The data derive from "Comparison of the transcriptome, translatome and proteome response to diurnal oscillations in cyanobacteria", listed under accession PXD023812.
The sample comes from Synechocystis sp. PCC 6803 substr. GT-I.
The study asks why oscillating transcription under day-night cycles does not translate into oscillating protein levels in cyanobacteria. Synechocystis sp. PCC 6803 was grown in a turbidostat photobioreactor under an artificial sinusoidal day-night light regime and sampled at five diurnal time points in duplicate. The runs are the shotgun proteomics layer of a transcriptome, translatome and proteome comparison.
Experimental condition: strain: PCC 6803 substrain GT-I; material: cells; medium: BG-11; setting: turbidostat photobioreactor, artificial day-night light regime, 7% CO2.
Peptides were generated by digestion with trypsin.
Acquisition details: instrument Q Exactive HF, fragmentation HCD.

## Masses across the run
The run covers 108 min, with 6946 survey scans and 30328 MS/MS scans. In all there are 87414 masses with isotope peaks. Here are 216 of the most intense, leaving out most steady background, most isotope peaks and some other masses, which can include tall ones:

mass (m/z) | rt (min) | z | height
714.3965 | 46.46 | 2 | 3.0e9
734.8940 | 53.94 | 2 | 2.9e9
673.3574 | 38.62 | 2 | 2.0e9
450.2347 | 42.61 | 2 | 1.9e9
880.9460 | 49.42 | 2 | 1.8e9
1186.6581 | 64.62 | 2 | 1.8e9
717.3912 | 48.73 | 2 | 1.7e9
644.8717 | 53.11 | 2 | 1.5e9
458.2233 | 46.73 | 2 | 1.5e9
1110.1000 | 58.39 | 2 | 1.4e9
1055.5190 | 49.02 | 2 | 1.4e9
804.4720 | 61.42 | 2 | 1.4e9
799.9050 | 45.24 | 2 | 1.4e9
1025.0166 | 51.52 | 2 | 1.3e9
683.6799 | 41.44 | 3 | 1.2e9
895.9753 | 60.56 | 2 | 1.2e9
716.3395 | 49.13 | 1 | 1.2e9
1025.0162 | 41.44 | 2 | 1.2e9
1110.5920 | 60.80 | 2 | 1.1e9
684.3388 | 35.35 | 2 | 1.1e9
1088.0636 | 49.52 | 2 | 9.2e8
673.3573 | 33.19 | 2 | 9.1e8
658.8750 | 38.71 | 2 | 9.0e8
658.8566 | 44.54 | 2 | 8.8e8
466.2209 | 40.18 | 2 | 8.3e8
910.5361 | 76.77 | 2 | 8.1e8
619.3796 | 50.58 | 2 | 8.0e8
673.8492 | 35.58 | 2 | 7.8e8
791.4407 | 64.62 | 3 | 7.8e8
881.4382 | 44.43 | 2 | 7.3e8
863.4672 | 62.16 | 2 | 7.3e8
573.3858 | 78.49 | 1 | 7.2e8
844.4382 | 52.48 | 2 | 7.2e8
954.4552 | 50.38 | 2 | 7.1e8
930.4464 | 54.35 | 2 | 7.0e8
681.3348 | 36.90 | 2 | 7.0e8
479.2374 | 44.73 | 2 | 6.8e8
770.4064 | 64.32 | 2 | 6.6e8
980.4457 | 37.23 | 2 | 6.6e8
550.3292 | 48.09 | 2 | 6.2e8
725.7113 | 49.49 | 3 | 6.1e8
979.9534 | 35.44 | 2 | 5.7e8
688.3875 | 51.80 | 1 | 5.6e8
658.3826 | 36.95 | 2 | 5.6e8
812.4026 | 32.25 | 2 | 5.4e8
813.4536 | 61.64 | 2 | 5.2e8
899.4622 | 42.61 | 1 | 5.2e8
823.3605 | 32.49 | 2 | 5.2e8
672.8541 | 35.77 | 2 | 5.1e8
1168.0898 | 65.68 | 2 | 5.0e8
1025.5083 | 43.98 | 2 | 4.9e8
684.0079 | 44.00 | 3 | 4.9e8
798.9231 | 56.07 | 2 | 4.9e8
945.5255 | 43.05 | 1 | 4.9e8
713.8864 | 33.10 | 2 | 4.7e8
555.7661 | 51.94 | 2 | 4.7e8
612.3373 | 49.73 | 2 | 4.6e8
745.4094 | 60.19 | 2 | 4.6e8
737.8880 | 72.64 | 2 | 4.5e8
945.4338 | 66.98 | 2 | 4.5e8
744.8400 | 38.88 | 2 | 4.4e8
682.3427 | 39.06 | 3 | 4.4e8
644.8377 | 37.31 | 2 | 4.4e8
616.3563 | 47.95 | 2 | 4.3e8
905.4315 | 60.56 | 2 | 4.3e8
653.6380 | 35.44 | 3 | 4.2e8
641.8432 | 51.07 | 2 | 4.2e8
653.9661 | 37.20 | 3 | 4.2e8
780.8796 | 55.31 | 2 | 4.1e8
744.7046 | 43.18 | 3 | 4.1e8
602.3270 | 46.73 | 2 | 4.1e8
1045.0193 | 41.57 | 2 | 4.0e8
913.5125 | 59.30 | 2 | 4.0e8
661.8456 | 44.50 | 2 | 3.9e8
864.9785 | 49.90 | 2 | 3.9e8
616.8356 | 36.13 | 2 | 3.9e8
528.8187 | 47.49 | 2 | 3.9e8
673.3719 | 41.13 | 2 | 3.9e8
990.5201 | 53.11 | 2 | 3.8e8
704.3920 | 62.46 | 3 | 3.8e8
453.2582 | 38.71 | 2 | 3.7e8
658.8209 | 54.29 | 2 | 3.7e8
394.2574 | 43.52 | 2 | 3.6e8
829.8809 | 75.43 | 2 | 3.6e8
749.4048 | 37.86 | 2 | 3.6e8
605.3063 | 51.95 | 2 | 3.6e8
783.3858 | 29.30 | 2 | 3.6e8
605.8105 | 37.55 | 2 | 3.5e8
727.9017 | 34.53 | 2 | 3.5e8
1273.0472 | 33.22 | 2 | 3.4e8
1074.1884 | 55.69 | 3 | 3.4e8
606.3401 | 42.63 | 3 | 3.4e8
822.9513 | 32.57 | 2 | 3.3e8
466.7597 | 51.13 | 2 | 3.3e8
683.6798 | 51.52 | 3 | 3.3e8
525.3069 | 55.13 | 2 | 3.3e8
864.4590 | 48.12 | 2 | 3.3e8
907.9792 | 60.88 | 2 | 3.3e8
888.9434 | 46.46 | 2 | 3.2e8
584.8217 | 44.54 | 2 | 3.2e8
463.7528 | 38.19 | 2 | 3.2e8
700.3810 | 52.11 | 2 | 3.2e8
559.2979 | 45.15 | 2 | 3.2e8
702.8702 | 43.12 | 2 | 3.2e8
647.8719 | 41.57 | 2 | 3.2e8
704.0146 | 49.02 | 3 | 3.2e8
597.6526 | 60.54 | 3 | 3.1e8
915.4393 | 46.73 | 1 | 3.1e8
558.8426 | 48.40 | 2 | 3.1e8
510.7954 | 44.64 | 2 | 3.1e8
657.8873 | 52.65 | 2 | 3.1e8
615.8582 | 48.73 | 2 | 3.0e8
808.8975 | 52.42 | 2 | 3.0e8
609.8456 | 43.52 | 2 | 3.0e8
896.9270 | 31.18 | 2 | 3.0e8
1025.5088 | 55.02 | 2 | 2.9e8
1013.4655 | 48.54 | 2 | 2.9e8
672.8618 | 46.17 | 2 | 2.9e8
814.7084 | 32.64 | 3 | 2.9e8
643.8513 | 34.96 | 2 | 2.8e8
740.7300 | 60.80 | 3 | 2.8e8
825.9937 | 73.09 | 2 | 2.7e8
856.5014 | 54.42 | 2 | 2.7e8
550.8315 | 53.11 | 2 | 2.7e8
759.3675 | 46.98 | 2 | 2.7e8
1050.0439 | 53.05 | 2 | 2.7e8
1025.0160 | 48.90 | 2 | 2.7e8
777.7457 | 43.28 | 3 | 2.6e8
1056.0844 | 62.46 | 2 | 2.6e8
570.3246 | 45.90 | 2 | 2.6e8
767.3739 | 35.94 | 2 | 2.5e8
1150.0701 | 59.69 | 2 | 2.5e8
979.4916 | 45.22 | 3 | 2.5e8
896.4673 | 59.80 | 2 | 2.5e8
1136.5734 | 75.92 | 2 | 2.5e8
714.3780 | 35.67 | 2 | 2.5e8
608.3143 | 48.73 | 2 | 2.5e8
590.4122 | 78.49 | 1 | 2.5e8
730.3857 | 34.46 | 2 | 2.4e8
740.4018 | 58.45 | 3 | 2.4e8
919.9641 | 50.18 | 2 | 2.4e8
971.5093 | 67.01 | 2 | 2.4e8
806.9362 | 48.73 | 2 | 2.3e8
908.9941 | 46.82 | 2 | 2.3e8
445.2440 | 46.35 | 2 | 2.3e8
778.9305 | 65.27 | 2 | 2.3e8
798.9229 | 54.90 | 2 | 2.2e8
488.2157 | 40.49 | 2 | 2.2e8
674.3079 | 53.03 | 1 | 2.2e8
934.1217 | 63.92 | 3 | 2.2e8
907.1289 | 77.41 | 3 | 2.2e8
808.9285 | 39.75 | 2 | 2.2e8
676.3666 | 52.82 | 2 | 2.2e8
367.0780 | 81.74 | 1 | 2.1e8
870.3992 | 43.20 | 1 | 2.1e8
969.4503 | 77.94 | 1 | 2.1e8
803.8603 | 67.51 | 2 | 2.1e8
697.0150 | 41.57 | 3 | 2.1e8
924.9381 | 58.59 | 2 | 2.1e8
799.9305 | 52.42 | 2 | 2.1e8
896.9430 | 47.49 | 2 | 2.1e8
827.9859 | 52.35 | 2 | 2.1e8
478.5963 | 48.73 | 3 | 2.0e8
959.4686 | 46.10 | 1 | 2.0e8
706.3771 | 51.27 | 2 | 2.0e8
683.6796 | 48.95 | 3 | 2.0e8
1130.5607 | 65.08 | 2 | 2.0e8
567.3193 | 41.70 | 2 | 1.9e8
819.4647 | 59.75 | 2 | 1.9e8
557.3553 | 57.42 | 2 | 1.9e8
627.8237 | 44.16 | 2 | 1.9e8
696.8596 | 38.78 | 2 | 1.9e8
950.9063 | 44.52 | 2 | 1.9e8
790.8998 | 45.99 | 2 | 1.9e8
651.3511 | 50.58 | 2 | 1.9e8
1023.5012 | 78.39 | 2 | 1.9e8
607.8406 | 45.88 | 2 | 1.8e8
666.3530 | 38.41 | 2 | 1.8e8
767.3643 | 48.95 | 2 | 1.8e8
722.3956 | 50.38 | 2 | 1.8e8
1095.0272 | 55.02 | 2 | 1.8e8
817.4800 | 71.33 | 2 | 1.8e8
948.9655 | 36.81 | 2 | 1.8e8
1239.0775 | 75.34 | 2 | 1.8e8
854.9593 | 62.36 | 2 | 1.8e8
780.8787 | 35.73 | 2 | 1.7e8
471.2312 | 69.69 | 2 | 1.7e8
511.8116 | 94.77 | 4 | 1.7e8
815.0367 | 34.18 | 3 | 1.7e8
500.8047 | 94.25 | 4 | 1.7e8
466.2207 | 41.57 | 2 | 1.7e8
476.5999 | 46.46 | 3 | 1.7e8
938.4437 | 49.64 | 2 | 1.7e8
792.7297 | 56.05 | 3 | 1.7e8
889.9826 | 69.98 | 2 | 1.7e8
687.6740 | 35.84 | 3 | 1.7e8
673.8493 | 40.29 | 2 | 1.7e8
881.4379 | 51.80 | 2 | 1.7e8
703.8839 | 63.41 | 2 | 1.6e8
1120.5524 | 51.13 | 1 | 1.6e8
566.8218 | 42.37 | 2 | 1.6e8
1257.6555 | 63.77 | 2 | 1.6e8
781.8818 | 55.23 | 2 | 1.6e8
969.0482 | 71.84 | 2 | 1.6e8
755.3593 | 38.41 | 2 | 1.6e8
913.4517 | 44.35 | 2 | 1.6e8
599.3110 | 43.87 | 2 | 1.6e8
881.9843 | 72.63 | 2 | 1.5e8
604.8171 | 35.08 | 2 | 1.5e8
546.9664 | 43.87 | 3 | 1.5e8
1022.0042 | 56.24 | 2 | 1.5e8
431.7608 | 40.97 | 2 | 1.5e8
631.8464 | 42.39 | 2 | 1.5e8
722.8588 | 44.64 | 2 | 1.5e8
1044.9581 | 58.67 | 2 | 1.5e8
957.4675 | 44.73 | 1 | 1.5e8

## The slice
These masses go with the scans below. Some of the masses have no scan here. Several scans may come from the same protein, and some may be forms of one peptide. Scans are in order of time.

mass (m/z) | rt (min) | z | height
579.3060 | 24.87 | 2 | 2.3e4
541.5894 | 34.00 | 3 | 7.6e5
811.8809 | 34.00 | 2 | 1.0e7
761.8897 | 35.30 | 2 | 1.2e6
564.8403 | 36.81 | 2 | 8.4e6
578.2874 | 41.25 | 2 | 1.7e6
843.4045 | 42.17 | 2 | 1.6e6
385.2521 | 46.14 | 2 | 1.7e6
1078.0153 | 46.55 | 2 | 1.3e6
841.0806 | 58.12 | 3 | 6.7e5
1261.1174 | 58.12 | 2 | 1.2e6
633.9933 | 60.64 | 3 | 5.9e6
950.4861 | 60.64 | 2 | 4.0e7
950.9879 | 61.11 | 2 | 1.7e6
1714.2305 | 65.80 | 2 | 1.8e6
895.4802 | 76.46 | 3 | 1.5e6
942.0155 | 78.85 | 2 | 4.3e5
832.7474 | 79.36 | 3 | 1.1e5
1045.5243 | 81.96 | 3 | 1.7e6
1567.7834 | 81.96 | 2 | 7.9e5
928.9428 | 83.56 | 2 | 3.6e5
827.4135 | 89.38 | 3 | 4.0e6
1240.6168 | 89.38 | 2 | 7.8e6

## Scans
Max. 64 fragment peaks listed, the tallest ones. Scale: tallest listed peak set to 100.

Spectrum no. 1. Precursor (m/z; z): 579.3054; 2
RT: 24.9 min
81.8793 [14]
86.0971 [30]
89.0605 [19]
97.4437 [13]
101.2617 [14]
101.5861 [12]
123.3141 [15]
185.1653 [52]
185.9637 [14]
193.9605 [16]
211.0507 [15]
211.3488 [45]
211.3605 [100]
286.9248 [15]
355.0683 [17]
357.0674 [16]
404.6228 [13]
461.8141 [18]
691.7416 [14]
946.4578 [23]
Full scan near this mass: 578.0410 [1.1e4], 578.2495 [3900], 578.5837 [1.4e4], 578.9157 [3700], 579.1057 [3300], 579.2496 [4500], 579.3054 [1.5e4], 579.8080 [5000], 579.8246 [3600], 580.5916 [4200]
Best hit: no reliable match

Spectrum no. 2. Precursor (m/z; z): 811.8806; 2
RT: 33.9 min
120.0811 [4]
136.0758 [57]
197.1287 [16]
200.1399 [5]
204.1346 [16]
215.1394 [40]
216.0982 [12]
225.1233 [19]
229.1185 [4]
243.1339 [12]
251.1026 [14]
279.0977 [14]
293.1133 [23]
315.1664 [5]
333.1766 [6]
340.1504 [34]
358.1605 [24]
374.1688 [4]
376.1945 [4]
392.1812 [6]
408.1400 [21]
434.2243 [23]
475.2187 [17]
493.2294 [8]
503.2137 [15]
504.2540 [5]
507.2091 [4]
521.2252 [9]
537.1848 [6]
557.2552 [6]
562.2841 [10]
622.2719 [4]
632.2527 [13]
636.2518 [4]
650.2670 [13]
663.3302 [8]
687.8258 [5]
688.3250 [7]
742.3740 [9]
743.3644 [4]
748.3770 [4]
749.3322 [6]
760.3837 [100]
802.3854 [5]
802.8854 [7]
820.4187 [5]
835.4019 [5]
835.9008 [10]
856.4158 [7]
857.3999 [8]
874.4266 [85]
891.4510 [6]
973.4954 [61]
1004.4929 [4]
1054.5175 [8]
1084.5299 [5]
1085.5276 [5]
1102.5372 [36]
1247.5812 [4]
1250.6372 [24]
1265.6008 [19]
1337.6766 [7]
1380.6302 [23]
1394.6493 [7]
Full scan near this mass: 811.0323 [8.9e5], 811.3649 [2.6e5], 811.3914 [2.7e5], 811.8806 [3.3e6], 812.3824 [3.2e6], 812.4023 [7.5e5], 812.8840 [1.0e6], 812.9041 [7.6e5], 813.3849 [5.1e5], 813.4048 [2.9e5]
Best hit: ELDYEVNPTQTEGK
P(correct): 99%
Alternative assignments: none
Ion assignments:
* 136.0758 = Imm-Y
* 204.1346 = y2
* 215.1394 = a2
* 225.1233 = b2-H2O
* 229.1185 = internal LD
* 243.1339 = b2
* 251.1026 = internal DY-CO
* 279.0977 = internal DY
* 293.1133 = internal YE
* 315.1664 = y3-H2O
* 333.1766 = y3
* 340.1504 = b3-H2O
* 358.1605 = b3
* 392.1812 = internal LDY
* 408.1400 = internal DYE
* 434.2243 = y4
* 493.2294 = a4
* 503.2137 = b4-H2O
* 507.2091 = internal DYEV
* 521.2252 = b4
* 557.2552 = internal PTQTE
* 562.2841 = y5
* 622.2719 = a5
* 632.2527 = b5-H2O
* 650.2670 = b5
* 663.3302 = y6
* 742.3740 = y7-H2O
* 743.3644 = y7-NH3
* 749.3322 = b6
* 760.3837 = y7
* 856.4158 = y8-H2O
* 857.3999 = y8-NH3
* 874.4266 = y8
* 973.4954 = y9
* 1084.5299 = y10-H2O
* 1085.5276 = y10-H2O M+1
* 1102.5372 = y10
* 1247.5812 = y11-H2O
* 1265.6008 = y11
* 1380.6302 = y12
Likely co-fragmented peptide: NTASPVYAGSTAESLR, 2+, precursor 812.40. Ions: b2 216.0982, b4 374.1688, y8 820.4187, y9 891.4510, y10 1054.5175, y12 1250.6372, y13 1337.6766

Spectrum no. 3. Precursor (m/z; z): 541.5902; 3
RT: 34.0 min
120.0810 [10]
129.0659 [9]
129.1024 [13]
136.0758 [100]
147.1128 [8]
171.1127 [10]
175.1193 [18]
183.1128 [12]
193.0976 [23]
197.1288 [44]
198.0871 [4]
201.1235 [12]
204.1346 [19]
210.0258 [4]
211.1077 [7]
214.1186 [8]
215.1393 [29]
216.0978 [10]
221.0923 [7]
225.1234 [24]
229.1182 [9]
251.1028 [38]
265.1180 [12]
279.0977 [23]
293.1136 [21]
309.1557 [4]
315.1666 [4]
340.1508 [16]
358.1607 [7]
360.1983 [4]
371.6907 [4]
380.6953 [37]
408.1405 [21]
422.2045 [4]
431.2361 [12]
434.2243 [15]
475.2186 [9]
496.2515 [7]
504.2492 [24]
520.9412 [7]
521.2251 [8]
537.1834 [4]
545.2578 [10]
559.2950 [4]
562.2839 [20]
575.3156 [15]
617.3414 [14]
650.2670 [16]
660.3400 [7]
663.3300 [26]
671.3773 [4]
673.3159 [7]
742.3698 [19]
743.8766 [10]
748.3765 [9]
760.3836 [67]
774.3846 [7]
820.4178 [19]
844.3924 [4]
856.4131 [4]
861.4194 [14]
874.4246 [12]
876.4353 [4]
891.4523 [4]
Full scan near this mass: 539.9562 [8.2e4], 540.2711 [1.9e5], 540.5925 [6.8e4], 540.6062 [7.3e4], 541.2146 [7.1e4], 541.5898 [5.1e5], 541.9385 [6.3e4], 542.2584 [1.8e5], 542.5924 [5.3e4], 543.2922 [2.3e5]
Same neutral mass as scan 2, in a different charge state and at about the same time. Recurring here: that scan's b4, b5, y2, y4, y5, y6, y7 and y8.
Best hit: ELDYEVNPTQTEGK
P(correct): 99%
Alternative assignments: none
Ion assignments:
* 129.1024 = y1-H2O
* 136.0758 = Imm-Y
* 147.1128 = y1
* 201.1235 = internal LD-CO
* 204.1346 = y2
* 214.1186 = internal VN
* 215.1393 = a2
* 225.1234 = b2-H2O
* 229.1182 = internal LD
* 251.1028 = internal DY-CO
* 265.1180 = internal YE-CO
* 279.0977 = internal DY
* 293.1136 = internal YE
* 315.1666 = y3-H2O
* 340.1508 = b3-H2O
* 358.1607 = b3
* 371.6907 = y7-H2O(2+)
* 380.6953 = y7(2+)
* 408.1405 = internal DYE
* 434.2243 = y4
* 521.2251 = b4
* 545.2578 = y5-NH3
* 562.2839 = y5
* 650.2670 = b5
* 663.3300 = y6
* 742.3698 = y7-H2O
* 760.3836 = y7
* 856.4131 = y8-H2O
* 874.4246 = y8

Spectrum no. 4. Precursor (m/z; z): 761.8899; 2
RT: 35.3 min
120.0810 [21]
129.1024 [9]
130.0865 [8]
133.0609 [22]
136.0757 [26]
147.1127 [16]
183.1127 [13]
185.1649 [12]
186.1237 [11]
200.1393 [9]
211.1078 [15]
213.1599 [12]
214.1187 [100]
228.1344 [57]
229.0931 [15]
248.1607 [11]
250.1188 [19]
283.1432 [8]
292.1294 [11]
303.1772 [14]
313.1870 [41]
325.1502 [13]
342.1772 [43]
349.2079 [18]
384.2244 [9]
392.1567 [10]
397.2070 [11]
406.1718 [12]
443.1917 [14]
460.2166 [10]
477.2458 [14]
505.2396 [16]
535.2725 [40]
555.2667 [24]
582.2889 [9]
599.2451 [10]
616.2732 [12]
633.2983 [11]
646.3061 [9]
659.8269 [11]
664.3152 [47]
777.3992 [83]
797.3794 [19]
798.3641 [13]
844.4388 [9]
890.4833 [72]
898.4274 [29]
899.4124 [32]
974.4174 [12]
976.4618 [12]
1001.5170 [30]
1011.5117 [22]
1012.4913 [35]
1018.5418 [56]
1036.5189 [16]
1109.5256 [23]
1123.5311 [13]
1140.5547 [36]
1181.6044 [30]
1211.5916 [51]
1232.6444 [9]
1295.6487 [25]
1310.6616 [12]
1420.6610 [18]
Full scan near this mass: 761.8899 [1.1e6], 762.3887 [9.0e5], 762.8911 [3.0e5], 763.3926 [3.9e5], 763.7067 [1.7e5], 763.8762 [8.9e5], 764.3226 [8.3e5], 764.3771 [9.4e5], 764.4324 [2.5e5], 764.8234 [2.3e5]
Best hit: LNNYQIIEGETTK
P(correct): 99%
Alternative assignments: none
Ion assignments:
* 129.1024 = y1-H2O
* 130.0865 = y1-NH3
* 136.0757 = Imm-Y
* 147.1127 = y1
* 200.1393 = a2
* 211.1078 = b2-NH3
* 228.1344 = b2
* 229.0931 = internal NN
* 248.1607 = y2
* 292.1294 = internal YQ
* 325.1502 = b3-NH3
* 342.1772 = b3
* 349.2079 = y3
* 392.1567 = internal NNY
* 406.1718 = internal NYQ
* 477.2458 = a4
* 505.2396 = b4
* 535.2725 = y5
* 616.2732 = b5-NH3
* 633.2983 = b5
* 646.3061 = y6-H2O
* 664.3152 = y6
* 777.3992 = y7
* 890.4833 = y8
* 1001.5170 = y9-NH3
* 1018.5418 = y9
* 1181.6044 = y10
* 1295.6487 = y11

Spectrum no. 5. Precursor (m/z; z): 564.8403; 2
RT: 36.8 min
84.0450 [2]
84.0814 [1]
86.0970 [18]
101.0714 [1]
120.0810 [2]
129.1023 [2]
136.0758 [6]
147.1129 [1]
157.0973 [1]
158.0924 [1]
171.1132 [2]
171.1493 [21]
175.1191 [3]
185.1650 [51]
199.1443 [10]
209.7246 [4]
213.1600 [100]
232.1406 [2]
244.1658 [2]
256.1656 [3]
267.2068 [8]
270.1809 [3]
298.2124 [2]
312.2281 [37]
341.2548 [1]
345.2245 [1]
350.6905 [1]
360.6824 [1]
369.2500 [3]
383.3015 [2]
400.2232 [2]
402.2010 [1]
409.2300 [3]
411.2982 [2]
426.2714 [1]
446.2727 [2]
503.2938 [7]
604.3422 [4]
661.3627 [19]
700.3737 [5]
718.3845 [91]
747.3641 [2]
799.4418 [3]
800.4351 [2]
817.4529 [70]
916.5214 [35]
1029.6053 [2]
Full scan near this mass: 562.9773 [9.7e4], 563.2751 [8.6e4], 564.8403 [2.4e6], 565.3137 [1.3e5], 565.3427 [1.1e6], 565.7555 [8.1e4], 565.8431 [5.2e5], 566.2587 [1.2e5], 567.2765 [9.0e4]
Best hit: VLVVGGTGTLGR
P(correct): 99%
Alternative assignments: none
Ion assignments:
* 86.0970 = Imm-L/I
* 129.1023 = internal VG-CO
* 157.0973 = internal VG
* 158.0924 = y1-NH3
* 171.1132 = internal LG
* 171.1493 = internal VV-CO
* 175.1191 = y1
* 185.1650 = a2
* 199.1443 = internal VV
* 213.1600 = b2
* 232.1406 = y2
* 256.1656 = internal VVG
* 312.2281 = b3
* 345.2245 = y3
* 350.6905 = y8-H2O(2+)
* 369.2500 = internal LVVG
* 383.3015 = a4
* 400.2232 = y9-H2O(2+)
* 409.2300 = y9(2+)
* 411.2982 = b4
* 446.2727 = y4
* 503.2938 = y5
* 604.3422 = y6
* 661.3627 = y7
* 700.3737 = y8-H2O
* 718.3845 = y8
* 799.4418 = y9-H2O
* 817.4529 = y9
* 916.5214 = y10
* 1029.6053 = y11

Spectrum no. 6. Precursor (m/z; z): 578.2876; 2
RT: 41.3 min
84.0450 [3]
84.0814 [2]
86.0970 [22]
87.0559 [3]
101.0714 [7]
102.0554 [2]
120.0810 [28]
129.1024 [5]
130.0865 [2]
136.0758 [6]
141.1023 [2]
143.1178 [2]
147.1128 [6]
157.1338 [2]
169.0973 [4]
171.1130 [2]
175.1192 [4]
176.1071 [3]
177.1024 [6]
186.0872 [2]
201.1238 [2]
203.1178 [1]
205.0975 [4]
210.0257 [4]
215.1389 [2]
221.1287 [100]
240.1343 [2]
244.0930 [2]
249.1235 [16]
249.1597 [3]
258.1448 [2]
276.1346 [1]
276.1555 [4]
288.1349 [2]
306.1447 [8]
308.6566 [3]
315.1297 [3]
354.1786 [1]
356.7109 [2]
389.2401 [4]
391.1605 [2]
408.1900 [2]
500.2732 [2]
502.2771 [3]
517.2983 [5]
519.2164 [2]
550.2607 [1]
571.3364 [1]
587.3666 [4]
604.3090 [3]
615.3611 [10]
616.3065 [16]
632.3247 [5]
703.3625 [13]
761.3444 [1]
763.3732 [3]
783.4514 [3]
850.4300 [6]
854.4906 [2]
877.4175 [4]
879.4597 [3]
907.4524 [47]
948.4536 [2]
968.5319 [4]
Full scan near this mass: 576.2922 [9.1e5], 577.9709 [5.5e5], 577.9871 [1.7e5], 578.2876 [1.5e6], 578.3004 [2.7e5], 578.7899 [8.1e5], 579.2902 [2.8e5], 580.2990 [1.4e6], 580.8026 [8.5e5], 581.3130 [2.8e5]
Best hit: TFGFADQIEK
P(correct): 99%
Alternative assignments: none
Ion assignments:
* 84.0450 = Imm-E-H2O
* 84.0814 = Imm-K-NH3
* 86.0970 = Imm-L/I
* 101.0714 = Imm-Q
* 102.0554 = Imm-E
* 120.0810 = Imm-F
* 129.1024 = y1-H2O
* 130.0865 = y1-NH3
* 147.1128 = y1
* 177.1024 = internal FG-CO
* 205.0975 = internal FG
* 221.1287 = a2
* 244.0930 = internal DQ
* 249.1235 = b2
* 258.1448 = y2-H2O
* 276.1346 = internal GFA
* 276.1555 = y2
* 288.1349 = b3-H2O
* 306.1447 = b3
* 315.1297 = internal ADQ
* 389.2401 = y3
* 391.1605 = internal GFAD
* 500.2732 = y4-NH3
* 517.2983 = y4
* 632.3247 = y5
* 703.3625 = y6
* 850.4300 = y7
* 907.4524 = y8
Likely co-fragmented peptide: RFPTLPAANFPNTER, 3+, precursor 577.64. Ions: y1 175.1192, b4 502.2771, b5 615.3611, y5 616.3065, y6 763.3732, b7 783.4514, b8 854.4906, y7 877.4175, y8 948.4536, b9 968.5319

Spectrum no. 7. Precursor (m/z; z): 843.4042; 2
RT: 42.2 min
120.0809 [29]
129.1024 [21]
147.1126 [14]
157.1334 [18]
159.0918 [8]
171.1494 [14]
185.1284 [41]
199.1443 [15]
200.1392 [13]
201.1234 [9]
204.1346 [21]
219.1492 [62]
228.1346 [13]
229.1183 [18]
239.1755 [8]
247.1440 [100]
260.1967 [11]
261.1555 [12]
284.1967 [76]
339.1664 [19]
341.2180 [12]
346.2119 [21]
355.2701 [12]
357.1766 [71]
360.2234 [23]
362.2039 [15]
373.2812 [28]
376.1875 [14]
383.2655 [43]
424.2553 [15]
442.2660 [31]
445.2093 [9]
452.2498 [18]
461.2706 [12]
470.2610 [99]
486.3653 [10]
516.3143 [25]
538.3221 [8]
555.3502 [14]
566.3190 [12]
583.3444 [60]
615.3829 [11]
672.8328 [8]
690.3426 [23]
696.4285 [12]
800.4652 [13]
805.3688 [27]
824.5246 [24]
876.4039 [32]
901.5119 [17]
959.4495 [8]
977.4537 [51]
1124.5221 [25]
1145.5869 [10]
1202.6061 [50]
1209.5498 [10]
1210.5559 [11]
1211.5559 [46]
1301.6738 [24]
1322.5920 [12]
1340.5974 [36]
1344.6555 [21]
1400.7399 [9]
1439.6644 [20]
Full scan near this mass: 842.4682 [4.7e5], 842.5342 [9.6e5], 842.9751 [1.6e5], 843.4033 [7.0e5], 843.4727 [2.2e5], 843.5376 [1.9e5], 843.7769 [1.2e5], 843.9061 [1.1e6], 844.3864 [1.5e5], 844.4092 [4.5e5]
Best hit: VFVESFTADGGN(deam)VTNK
P(correct): 95%
Alternative assignments: none
Ion assignments:
* 120.0809 = Imm-F
* 129.1024 = y1-H2O
* 147.1126 = y1
* 219.1492 = a2
* 247.1440 = b2
* 261.1555 = y2
* 346.2119 = b3
* 362.2039 = y3
* 376.1875 = internal FVE
* 461.2706 = y4
* 690.3426 = y7
* 805.3688 = y8
* 876.4039 = y9
* 959.4495 = y10-H2O
* 977.4537 = y10
* 1124.5221 = y11
* 1211.5559 = y12
* 1322.5920 = y13-H2O
* 1340.5974 = y13
* 1439.6644 = y14

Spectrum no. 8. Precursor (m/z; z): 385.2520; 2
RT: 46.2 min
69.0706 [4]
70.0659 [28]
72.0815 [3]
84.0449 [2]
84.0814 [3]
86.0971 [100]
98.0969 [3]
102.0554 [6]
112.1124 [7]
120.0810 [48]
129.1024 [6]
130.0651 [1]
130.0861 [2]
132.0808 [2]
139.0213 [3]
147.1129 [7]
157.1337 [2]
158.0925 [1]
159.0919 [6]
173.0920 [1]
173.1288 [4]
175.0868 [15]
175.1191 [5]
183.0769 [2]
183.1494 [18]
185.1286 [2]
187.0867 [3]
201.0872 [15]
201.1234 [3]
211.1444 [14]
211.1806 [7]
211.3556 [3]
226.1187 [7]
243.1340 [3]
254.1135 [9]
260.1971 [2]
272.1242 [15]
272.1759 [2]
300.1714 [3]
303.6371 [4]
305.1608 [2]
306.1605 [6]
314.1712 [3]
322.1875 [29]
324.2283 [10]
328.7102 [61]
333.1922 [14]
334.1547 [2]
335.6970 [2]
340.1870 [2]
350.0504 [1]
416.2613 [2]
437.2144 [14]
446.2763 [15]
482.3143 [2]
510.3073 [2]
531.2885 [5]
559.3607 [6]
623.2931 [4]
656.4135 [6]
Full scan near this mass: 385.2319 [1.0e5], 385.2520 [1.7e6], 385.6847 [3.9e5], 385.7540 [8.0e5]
Best hit: IPIISAR
P(correct): 95%
Alternative assignments: none
Ion assignments:
* 70.0659 = Imm-P
* 86.0971 = Imm-L/I
* 158.0925 = y1-NH3
* 173.1288 = internal IS-CO
* 175.1191 = y1
* 183.1494 = a2
* 201.1234 = internal IS
* 211.1444 = b2
* 324.2283 = b3
* 328.7102 = y6(2+)
* 333.1922 = y3
* 446.2763 = y4
* 559.3607 = y5
* 656.4135 = y6

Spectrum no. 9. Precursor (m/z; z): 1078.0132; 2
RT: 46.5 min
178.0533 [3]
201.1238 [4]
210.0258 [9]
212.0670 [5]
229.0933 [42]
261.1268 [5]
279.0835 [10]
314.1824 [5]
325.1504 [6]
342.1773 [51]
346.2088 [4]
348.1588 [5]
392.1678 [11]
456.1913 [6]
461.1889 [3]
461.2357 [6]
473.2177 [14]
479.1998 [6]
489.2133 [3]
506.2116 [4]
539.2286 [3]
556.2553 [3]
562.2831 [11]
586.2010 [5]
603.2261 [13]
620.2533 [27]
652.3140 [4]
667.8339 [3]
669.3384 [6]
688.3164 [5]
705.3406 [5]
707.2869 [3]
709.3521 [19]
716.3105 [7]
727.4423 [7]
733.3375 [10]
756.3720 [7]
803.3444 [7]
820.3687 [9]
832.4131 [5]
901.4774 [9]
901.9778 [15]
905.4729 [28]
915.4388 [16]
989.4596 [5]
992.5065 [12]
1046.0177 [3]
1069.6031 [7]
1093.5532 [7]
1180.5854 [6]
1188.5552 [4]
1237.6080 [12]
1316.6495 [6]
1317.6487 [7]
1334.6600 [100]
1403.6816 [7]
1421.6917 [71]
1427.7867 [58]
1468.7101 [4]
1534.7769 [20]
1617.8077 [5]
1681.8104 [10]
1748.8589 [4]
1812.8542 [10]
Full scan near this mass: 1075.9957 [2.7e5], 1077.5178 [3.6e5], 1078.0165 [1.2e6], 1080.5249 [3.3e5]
Best hit: NNIMM(ox)ISPGSTSPVFTDQAK picked at isotope +1
P(correct): 99%
Alternative assignments: none
Ion assignments:
* 201.1238 = y2-NH3
* 212.0670 = b2-NH3
* 229.0933 = b2
* 261.1268 = internal M(ox)I
* 279.0835 = internal MM(ox)
* 314.1824 = a3
* 325.1504 = b3-NH3
* 342.1773 = b3
* 346.2088 = y3
* 348.1588 = internal M(ox)IS
* 392.1678 = internal IMM(ox)
* 456.1913 = b4-NH3
* 461.2357 = y4
* 473.2177 = b4
* 479.1998 = internal MM(ox)IS
* 506.2116 = internal NIMM(ox)
* 556.2553 = b5-CH4SO
* 562.2831 = y5
* 603.2261 = b5-NH3
* 620.2533 = b5
* 667.8339 = y13(2+)
* 669.3384 = b6-CH4SO
* 705.3406 = a6
* 709.3521 = y6
* 716.3105 = b6-NH3
* 733.3375 = b6
* 756.3720 = b7-CH4SO
* 803.3444 = b7-NH3
* 820.3687 = b7
* 905.4729 = y8
* 992.5065 = y9
* 1093.5532 = y10
* 1180.5854 = y11
* 1237.6080 = y12
* 1316.6495 = y13-H2O
* 1317.6487 = y13-H2O M+1
* 1334.6600 = y13
* 1403.6816 = y14-H2O
* 1421.6917 = y14
* 1534.7769 = y15
* 1617.8077 = y16-CH4SO
* 1681.8104 = y16
* 1748.8589 = y17-CH4SO
* 1812.8542 = y17

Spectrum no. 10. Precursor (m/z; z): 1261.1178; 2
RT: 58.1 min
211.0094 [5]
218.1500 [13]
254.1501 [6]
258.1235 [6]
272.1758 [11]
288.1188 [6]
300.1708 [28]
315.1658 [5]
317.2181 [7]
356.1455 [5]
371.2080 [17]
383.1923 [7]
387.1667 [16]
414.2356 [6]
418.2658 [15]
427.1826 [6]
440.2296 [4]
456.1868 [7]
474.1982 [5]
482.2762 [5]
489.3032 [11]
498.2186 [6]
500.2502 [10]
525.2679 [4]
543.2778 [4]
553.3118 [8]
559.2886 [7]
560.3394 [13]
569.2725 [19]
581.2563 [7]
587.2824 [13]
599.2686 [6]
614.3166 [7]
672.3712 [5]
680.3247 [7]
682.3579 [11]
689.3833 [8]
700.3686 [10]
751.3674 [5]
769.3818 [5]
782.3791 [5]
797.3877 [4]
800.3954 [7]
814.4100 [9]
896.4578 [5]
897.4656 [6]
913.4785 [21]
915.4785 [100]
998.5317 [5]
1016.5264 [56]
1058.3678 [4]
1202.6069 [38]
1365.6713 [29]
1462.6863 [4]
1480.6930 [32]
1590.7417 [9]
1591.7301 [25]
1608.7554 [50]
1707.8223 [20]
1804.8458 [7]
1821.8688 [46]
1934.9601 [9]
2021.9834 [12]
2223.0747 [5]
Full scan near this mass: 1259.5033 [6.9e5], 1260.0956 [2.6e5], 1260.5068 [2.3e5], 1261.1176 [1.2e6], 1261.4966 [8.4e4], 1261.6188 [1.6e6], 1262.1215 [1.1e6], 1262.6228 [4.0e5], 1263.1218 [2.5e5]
Best hit: IWAESINVQDYWTPEEAATVAK
P(correct): 99%
Alternative assignments: none
Ion assignments:
* 218.1500 = y2
* 258.1235 = internal WA
* 272.1758 = a2
* 288.1188 = internal AES
* 300.1708 = b2
* 315.1658 = internal SIN
* 317.2181 = y3
* 356.1455 = internal PEE
* 371.2080 = b3
* 387.1667 = internal WAE
* 414.2356 = internal SINV
* 418.2658 = y4
* 427.1826 = internal PEEA
* 474.1982 = internal WAES
* 489.3032 = y5
* 498.2186 = internal PEEAA
* 500.2502 = b4
* 559.2886 = a5
* 560.3394 = y6
* 569.2725 = b5-H2O
* 587.2824 = b5
* 599.2686 = internal PEEAAT
* 672.3712 = a6
* 682.3579 = b6-H2O
* 689.3833 = y7
* 700.3686 = b6
* 797.3877 = b7-NH3
* 814.4100 = b7
* 896.4578 = b8-NH3
* 897.4656 = y9-H2O
* 913.4785 = b8
* 915.4785 = y9
* 1016.5264 = y10
* 1202.6069 = y11
* 1365.6713 = y12
* 1462.6863 = y13-H2O
* 1480.6930 = y13
* 1590.7417 = y14-H2O
* 1591.7301 = y14-NH3
* 1608.7554 = y14
* 1707.8223 = y15
* 1804.8458 = y16-NH3
* 1821.8688 = y16
* 1934.9601 = y17
* 2021.9834 = y18

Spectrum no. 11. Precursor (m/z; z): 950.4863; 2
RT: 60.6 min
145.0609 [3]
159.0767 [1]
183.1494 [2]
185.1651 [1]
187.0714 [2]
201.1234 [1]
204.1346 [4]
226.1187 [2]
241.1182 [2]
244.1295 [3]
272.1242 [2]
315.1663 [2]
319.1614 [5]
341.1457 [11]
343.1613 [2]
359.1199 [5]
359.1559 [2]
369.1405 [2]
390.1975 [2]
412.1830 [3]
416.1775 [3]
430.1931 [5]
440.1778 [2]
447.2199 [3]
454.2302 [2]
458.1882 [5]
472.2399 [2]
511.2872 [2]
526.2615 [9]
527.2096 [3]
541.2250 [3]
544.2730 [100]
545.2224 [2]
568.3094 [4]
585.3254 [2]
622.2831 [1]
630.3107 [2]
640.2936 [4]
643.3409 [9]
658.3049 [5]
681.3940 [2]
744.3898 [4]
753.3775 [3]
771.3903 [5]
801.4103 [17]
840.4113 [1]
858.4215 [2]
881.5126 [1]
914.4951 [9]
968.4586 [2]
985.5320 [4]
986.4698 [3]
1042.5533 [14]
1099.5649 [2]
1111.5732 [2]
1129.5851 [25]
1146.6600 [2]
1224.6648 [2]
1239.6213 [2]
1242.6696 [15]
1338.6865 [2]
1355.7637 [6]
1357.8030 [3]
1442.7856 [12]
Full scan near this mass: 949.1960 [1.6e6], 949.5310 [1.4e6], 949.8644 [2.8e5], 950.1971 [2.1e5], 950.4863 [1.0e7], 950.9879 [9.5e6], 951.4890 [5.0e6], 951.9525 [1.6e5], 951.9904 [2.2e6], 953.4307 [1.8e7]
Best hit: DAN(deam)GVSLLSGALGTVPGADGK
P(correct): 98%
Alternative assignments: none
Ion assignments:
* 145.0609 = internal SG
* 159.0767 = a2
* 187.0714 = b2
* 201.1234 = internal SL
* 204.1346 = y2
* 226.1187 = internal PGA
* 244.1295 = internal GVS
* 272.1242 = internal N(deam)GV
* 319.1614 = y3
* 341.1457 = internal PGAD
* 343.1613 = internal AN(deam)GV
* 359.1199 = b4
* 359.1559 = internal N(deam)GVS
* 390.1975 = y4
* 430.1931 = y5-NH3
* 440.1778 = b5-H2O
* 447.2199 = y5
* 458.1882 = b5
* 526.2615 = y6-H2O
* 527.2096 = b6-H2O
* 544.2730 = y6
* 545.2224 = b6
* 630.3107 = a7
* 640.2936 = b7-H2O
* 643.3409 = y7
* 658.3049 = b7
* 744.3898 = y8
* 753.3775 = b8-H2O
* 771.3903 = b8
* 801.4103 = y9
* 840.4113 = b9-H2O
* 858.4215 = b9
* 914.4951 = y10
* 985.5320 = y11
* 1042.5533 = y12
* 1099.5649 = b12
* 1111.5732 = y13-H2O
* 1129.5851 = y13
* 1224.6648 = y14-H2O
* 1239.6213 = b14-H2O
* 1242.6696 = y14
* 1338.6865 = b15-H2O
* 1355.7637 = y15
* 1442.7856 = y16

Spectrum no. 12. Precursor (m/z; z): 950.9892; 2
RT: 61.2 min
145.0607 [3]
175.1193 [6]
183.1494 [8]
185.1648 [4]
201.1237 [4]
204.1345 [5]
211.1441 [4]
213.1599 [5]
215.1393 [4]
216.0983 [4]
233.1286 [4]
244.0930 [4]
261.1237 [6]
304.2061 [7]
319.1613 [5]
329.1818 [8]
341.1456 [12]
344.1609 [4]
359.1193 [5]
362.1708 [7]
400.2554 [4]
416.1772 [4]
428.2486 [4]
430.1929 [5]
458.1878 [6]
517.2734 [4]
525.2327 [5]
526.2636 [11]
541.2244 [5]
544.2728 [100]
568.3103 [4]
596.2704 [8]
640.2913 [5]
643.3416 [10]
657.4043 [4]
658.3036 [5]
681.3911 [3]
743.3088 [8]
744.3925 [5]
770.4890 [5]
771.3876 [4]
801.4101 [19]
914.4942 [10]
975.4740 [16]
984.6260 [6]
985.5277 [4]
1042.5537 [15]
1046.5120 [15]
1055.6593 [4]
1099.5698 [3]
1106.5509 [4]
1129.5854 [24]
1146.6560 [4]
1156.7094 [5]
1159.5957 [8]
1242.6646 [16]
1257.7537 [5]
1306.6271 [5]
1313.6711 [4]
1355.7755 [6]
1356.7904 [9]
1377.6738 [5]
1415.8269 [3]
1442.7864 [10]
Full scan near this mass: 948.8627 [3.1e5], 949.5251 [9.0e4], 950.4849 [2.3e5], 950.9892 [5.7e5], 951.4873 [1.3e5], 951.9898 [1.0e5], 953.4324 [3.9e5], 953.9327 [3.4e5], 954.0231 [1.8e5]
Best hit: DAN(deam)GVSLLSGALGTVPGADGK picked at isotope +1
P(correct): 90%
Alternative assignments: none
Ion assignments:
* 145.0607 = internal SG
* 201.1237 = internal SL
* 204.1345 = y2
* 216.0983 = internal SGA
* 244.0930 = internal AN(deam)G
* 319.1613 = y3
* 329.1818 = internal LSGA
* 341.1456 = internal PGAD
* 359.1193 = b4
* 430.1929 = y5-NH3
* 458.1878 = b5
* 526.2636 = y6-H2O
* 544.2728 = y6
* 640.2913 = b7-H2O
* 643.3416 = y7
* 658.3036 = b7
* 744.3925 = y8
* 771.3876 = b8
* 801.4101 = y9
* 914.4942 = y10
* 985.5277 = y11
* 1042.5537 = y12
* 1099.5698 = b12
* 1129.5854 = y13
* 1242.6646 = y14
* 1442.7864 = y16

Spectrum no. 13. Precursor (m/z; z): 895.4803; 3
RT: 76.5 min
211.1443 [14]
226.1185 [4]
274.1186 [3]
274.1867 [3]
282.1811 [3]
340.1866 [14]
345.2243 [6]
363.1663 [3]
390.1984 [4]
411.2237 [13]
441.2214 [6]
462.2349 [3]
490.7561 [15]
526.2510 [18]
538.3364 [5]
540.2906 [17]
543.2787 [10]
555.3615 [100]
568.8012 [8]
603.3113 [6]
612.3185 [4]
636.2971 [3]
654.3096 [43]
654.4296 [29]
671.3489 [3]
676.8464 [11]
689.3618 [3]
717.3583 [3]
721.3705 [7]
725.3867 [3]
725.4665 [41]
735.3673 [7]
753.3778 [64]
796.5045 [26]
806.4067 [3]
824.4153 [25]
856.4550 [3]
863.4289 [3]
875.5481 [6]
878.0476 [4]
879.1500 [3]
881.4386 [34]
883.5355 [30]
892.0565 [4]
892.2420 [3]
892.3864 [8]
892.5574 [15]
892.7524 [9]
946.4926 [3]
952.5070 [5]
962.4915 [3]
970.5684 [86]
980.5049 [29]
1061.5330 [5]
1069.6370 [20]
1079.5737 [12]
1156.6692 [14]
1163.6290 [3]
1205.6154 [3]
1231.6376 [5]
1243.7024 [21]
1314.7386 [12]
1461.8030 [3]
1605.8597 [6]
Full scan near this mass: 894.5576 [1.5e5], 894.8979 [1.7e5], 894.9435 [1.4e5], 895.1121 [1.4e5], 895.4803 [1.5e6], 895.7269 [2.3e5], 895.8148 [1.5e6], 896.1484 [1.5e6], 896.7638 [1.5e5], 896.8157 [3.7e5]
Best hit: (+26)-LAEADQVAGVVGSFASSVSSAAVPIAVR
P(correct): 85%
Alternative assignments: anything else, 15%
Ion assignments:
* 211.1443 = b2
* 274.1867 = y2
* 282.1811 = internal PIA
* 340.1866 = b3
* 345.2243 = y3
* 363.1663 = internal GSFA
* 411.2237 = b4
* 526.2510 = b5
* 538.3364 = y5-NH3
* 555.3615 = y5
* 636.2971 = b6-H2O
* 654.3096 = b6
* 654.4296 = y6
* 725.3867 = a7
* 725.4665 = y7
* 735.3673 = b7-H2O
* 753.3778 = b7
* 796.5045 = y8
* 806.4067 = b8-H2O
* 824.4153 = b8
* 863.4289 = b9-H2O
* 881.4386 = b9
* 883.5355 = y9
* 952.5070 = a10
* 962.4915 = b10-H2O
* 970.5684 = y10
* 980.5049 = b10
* 1069.6370 = y11
* 1079.5737 = b11
* 1156.6692 = y12
* 1205.6154 = b13-H2O
* 1243.7024 = y13
* 1314.7386 = y14
* 1461.8030 = y15
* 1605.8597 = y17

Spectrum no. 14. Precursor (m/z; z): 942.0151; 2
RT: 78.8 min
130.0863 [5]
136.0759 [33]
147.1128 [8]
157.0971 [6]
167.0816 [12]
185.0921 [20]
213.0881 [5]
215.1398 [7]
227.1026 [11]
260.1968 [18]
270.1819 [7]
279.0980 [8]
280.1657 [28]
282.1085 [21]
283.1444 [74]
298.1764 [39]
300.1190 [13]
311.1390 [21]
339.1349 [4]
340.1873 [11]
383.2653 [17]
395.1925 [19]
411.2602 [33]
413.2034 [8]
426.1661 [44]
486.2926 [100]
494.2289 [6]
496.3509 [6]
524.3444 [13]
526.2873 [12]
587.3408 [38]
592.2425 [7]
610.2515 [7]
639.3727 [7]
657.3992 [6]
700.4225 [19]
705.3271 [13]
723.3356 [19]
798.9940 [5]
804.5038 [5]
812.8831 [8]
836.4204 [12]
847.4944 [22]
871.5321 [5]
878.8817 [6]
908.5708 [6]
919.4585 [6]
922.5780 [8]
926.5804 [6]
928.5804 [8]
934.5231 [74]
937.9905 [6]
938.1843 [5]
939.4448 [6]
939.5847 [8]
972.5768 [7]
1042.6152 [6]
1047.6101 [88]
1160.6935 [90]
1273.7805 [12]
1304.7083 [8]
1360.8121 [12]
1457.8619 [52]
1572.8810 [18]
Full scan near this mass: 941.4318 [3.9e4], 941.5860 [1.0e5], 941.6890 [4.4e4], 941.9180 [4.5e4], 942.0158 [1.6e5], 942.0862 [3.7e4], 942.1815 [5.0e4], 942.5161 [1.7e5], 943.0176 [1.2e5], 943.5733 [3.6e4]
Best hit: FYDPSIIISFLTPELK
P(correct): 99%
Alternative assignments: none
Ion assignments:
* 130.0863 = y1-NH3
* 136.0759 = Imm-Y
* 147.1128 = y1
* 157.0971 = internal PS-CO
* 167.0816 = internal PS-H2O
* 185.0921 = internal PS
* 213.0881 = internal DP
* 215.1398 = internal LT
* 227.1026 = internal PE
* 260.1968 = y2
* 279.0980 = internal YD
* 280.1657 = internal PSI-H2O
* 282.1085 = internal DPS-H2O
* 283.1444 = a2
* 298.1764 = internal PSI
* 300.1190 = internal DPS
* 311.1390 = b2
* 340.1873 = internal PEL
* 411.2602 = internal PSII
* 413.2034 = internal DPSI
* 426.1661 = b3
* 486.2926 = y4
* 524.3444 = internal PSIII
* 587.3408 = y5
* 592.2425 = b5-H2O
* 610.2515 = b5
* 700.4225 = y6
* 705.3271 = b6-H2O
* 723.3356 = b6
* 836.4204 = b7
* 847.4944 = y7
* 934.5231 = y8
* 1047.6101 = y9
* 1160.6935 = y10
* 1273.7805 = y11
* 1360.8121 = y12
* 1457.8619 = y13
* 1572.8810 = y14

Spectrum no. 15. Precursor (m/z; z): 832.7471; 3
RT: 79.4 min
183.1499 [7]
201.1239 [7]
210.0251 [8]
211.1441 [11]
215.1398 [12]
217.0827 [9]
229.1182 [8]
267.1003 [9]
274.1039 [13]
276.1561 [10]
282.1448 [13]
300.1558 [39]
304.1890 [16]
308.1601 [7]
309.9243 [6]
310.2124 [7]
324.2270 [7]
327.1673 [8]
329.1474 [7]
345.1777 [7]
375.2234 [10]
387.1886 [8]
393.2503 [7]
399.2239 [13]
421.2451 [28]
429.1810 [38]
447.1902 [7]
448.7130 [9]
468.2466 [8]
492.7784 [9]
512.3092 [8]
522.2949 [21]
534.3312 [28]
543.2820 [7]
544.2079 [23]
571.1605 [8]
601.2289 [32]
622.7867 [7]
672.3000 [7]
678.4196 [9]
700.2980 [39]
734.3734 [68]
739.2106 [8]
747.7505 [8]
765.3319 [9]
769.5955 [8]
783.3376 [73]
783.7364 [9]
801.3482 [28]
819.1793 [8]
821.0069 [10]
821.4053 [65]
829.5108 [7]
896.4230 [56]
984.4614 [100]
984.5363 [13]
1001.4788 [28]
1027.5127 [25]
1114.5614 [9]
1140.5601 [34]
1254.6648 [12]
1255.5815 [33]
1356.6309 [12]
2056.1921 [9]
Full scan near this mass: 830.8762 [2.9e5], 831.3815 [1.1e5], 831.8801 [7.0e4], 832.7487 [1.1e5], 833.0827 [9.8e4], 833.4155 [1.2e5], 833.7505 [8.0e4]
Best hit: (pyro)-QGLM(ox)DGVTLLLTDGVYSPDFVEK
P(correct): 99%
Alternative assignments: none
Ion assignments:
* 201.1239 = internal VT
* 215.1398 = internal TL
* 217.0827 = internal TD
* 229.1182 = internal VE
* 274.1039 = internal TDG
* 276.1561 = y2
* 282.1448 = b3
* 375.2234 = y3
* 387.1886 = internal LTDG
* 429.1810 = b4
* 447.1902 = internal SPDF
* 522.2949 = y4
* 544.2079 = b5
* 601.2289 = b6
* 672.3000 = a7
* 700.2980 = b7
* 734.3734 = y6
* 783.3376 = b8-H2O
* 801.3482 = b8
* 821.4053 = y7
* 896.4230 = b9-H2O
* 984.4614 = y8
* 1027.5127 = b10
* 1140.5601 = y10
* 1255.5815 = y11
* 1356.6309 = y12

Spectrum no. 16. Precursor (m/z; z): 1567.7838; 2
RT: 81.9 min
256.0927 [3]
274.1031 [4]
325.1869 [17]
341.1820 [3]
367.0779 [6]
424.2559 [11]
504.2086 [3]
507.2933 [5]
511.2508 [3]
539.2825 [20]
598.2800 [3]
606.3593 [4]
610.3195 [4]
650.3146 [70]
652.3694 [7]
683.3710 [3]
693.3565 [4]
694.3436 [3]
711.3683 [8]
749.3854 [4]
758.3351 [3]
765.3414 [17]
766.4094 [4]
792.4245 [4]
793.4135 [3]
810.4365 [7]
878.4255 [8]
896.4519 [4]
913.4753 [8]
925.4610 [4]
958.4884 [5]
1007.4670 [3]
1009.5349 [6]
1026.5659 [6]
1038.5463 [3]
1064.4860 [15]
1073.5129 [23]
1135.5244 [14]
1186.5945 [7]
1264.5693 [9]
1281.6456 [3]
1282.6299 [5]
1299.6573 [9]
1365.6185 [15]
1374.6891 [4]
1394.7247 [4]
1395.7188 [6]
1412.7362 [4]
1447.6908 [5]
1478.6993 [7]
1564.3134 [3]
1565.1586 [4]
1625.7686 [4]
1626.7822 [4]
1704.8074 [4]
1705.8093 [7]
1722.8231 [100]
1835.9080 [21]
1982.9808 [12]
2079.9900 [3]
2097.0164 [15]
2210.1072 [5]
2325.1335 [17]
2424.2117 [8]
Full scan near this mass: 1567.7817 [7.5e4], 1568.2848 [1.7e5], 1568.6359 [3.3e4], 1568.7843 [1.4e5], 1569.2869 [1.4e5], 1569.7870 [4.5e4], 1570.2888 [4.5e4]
Best hit: ADSLPNLVDLNFLPFLTEAGEIDPNYEK
P(correct): 99%
Alternative assignments: none
Ion assignments:
* 256.0927 = b3-H2O
* 274.1031 = b3
* 325.1869 = internal LPN
* 424.2559 = internal PNLV
* 504.2086 = internal PNYE
* 539.2825 = internal PNLVD
* 598.2800 = b6
* 650.3146 = y5
* 652.3694 = internal PNLVDL
* 683.3710 = a7
* 693.3565 = b7-H2O
* 694.3436 = b7-NH3
* 711.3683 = b7
* 765.3414 = y6
* 792.4245 = b8-H2O
* 793.4135 = b8-NH3
* 810.4365 = b8
* 878.4255 = y7
* 925.4610 = b9
* 1007.4670 = y8
* 1038.5463 = b10
* 1064.4860 = y9
* 1135.5244 = y10
* 1264.5693 = y11
* 1281.6456 = b12-H2O
* 1282.6299 = b12-NH3
* 1299.6573 = b12
* 1365.6185 = y12
* 1374.6891 = y24(2+)
* 1394.7247 = b13-H2O
* 1395.7188 = b13-NH3
* 1412.7362 = b13
* 1478.6993 = y13
* 1625.7686 = y14
* 1626.7822 = y14 M+1
* 1704.8074 = y15-H2O
* 1705.8093 = y15-NH3
* 1722.8231 = y15
* 1835.9080 = y16
* 1982.9808 = y17
* 2079.9900 = y18-NH3
* 2097.0164 = y18
* 2210.1072 = y19
* 2325.1335 = y20
* 2424.2117 = y21

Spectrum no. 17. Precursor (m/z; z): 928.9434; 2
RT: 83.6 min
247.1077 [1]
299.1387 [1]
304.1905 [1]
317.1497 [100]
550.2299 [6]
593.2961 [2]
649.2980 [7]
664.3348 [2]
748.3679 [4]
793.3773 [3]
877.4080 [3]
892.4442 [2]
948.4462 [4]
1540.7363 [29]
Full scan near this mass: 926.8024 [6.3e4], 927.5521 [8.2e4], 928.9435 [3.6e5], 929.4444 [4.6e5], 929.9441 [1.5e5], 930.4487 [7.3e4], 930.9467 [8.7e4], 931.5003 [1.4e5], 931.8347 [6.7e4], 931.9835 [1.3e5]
Best hit: no confident match

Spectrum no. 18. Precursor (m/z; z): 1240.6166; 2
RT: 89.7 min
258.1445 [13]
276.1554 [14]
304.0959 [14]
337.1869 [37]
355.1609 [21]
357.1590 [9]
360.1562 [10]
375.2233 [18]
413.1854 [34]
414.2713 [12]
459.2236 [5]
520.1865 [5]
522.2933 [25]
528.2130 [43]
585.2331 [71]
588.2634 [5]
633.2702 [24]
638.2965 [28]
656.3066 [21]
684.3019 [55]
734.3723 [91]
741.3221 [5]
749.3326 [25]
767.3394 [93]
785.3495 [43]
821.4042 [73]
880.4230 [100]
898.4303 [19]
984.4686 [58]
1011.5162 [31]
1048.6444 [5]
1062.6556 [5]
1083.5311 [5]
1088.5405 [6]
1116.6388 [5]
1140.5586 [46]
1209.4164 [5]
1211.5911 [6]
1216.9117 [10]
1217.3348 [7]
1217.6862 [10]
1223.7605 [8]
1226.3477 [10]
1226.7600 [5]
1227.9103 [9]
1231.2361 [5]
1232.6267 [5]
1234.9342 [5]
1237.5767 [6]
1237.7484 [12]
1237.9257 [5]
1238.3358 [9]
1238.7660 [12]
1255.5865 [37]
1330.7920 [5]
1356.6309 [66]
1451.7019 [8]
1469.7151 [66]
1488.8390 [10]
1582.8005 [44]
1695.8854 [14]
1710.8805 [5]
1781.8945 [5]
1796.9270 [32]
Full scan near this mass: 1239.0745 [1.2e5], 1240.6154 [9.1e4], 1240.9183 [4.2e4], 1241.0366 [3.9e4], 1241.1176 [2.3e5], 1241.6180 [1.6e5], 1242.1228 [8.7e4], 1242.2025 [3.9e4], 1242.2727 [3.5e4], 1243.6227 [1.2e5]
Compared with scan 15, this peptide measures about 16.00 Da lighter. The peaks in common include that scan's y3, y4, y6, y7, y8, y10, y11 and y12. Shifted by that mass: that scan's b4 to 413.1854, b5 to 528.2130, b6 to 585.2331, b7 to 684.3019, b8 to 785.3495.
Best hit: (pyro)-QGLMDGVTLLLTDGVYSPDFVEK
P(correct): 99%
Alternative assignments: none
Ion assignments:
* 258.1445 = y2-H2O
* 276.1554 = y2
* 304.0959 = internal MDG
* 360.1562 = internal LMD
* 375.2233 = y3
* 413.1854 = b4
* 459.2236 = internal PDFV
* 522.2933 = y4
* 528.2130 = b5
* 585.2331 = b6
* 588.2634 = internal PDFVE
* 656.3066 = a7
* 684.3019 = b7
* 734.3723 = y6
* 767.3394 = b8-H2O
* 785.3495 = b8
* 821.4042 = y7
* 880.4230 = b9-H2O
* 898.4303 = b9
* 984.4686 = y8
* 1011.5162 = b10
* 1083.5311 = y9
* 1140.5586 = y10
* 1237.5767 = y11-H2O
* 1255.5865 = y11
* 1356.6309 = y12
* 1451.7019 = y13-H2O
* 1469.7151 = y13
* 1582.8005 = y14
* 1695.8854 = y15
* 1796.9270 = y16

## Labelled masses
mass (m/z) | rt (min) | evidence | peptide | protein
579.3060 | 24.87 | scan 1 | not assigned | -
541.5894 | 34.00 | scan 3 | ELDYEVNPTQTEGK | ycf39
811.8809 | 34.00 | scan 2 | ELDYEVNPTQTEGK | ycf39
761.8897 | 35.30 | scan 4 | LNNYQIIEGETTK | Regulatory components of sensory transduction system (P73724)
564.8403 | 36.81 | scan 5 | VLVVGGTGTLGR | ycf39
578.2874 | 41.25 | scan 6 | TFGFADQIEK | lpxC
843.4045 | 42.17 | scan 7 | VFVESFTADGGN(deam)VTNK | natB
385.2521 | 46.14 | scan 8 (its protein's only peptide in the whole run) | IPIISAR | secY (rests on one peptide)
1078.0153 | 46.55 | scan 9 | NNIMM(ox)ISPGSTSPVFTDQAK picked at isotope +1 | natB
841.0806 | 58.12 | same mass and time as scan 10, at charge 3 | IWAESINVQDYWTPEEAATVAK | Slr1035 protein (P73146)
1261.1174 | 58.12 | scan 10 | IWAESINVQDYWTPEEAATVAK | Slr1035 protein (P73146)
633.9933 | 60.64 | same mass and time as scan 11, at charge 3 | DAN(deam)GVSLLSGALGTVPGADGK | natB
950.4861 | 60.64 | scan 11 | DAN(deam)GVSLLSGALGTVPGADGK | natB
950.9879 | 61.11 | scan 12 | DAN(deam)GVSLLSGALGTVPGADGK picked at isotope +1 | natB
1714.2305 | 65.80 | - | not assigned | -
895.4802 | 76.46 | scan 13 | (+26)-LAEADQVAGVVGSFASSVSSAAVPIAVR | natB
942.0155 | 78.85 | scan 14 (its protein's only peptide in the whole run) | FYDPSIIISFLTPELK | Sll1563 protein (P74273) (rests on one peptide)
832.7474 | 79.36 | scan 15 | (pyro)-QGLM(ox)DGVTLLLTDGVYSPDFVEK | natB
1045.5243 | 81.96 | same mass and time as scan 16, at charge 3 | ADSLPNLVDLNFLPFLTEAGEIDPNYEK | Slr1035 protein (P73146)
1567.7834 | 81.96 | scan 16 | ADSLPNLVDLNFLPFLTEAGEIDPNYEK | Slr1035 protein (P73146)
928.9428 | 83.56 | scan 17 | not assigned | -
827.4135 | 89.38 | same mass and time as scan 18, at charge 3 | (pyro)-QGLMDGVTLLLTDGVYSPDFVEK | natB
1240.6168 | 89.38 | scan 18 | (pyro)-QGLMDGVTLLLTDGVYSPDFVEK | natB

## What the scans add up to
- Scans 2, 3 and 5: 2 peptides of Photosystem II assembly factor Ycf39 (ycf39, P74429). These scans cover residues 3-14 and 305-318 of its 326 residues.
- Scans 7, 9, 11, 12, 13, 15 and 18: 5 peptides of Periplasmic binding protein of ABC transporter for natural amino acids (natB, Q55387). These scans cover residues 127-174, 224-239, 286-308 and 312-332 of its 454 residues.
- Scans 10 and 16: 2 peptides of Slr1035 protein (slr1035, P73146). These scans cover residues 2-29 and 105-126 of its 175 residues.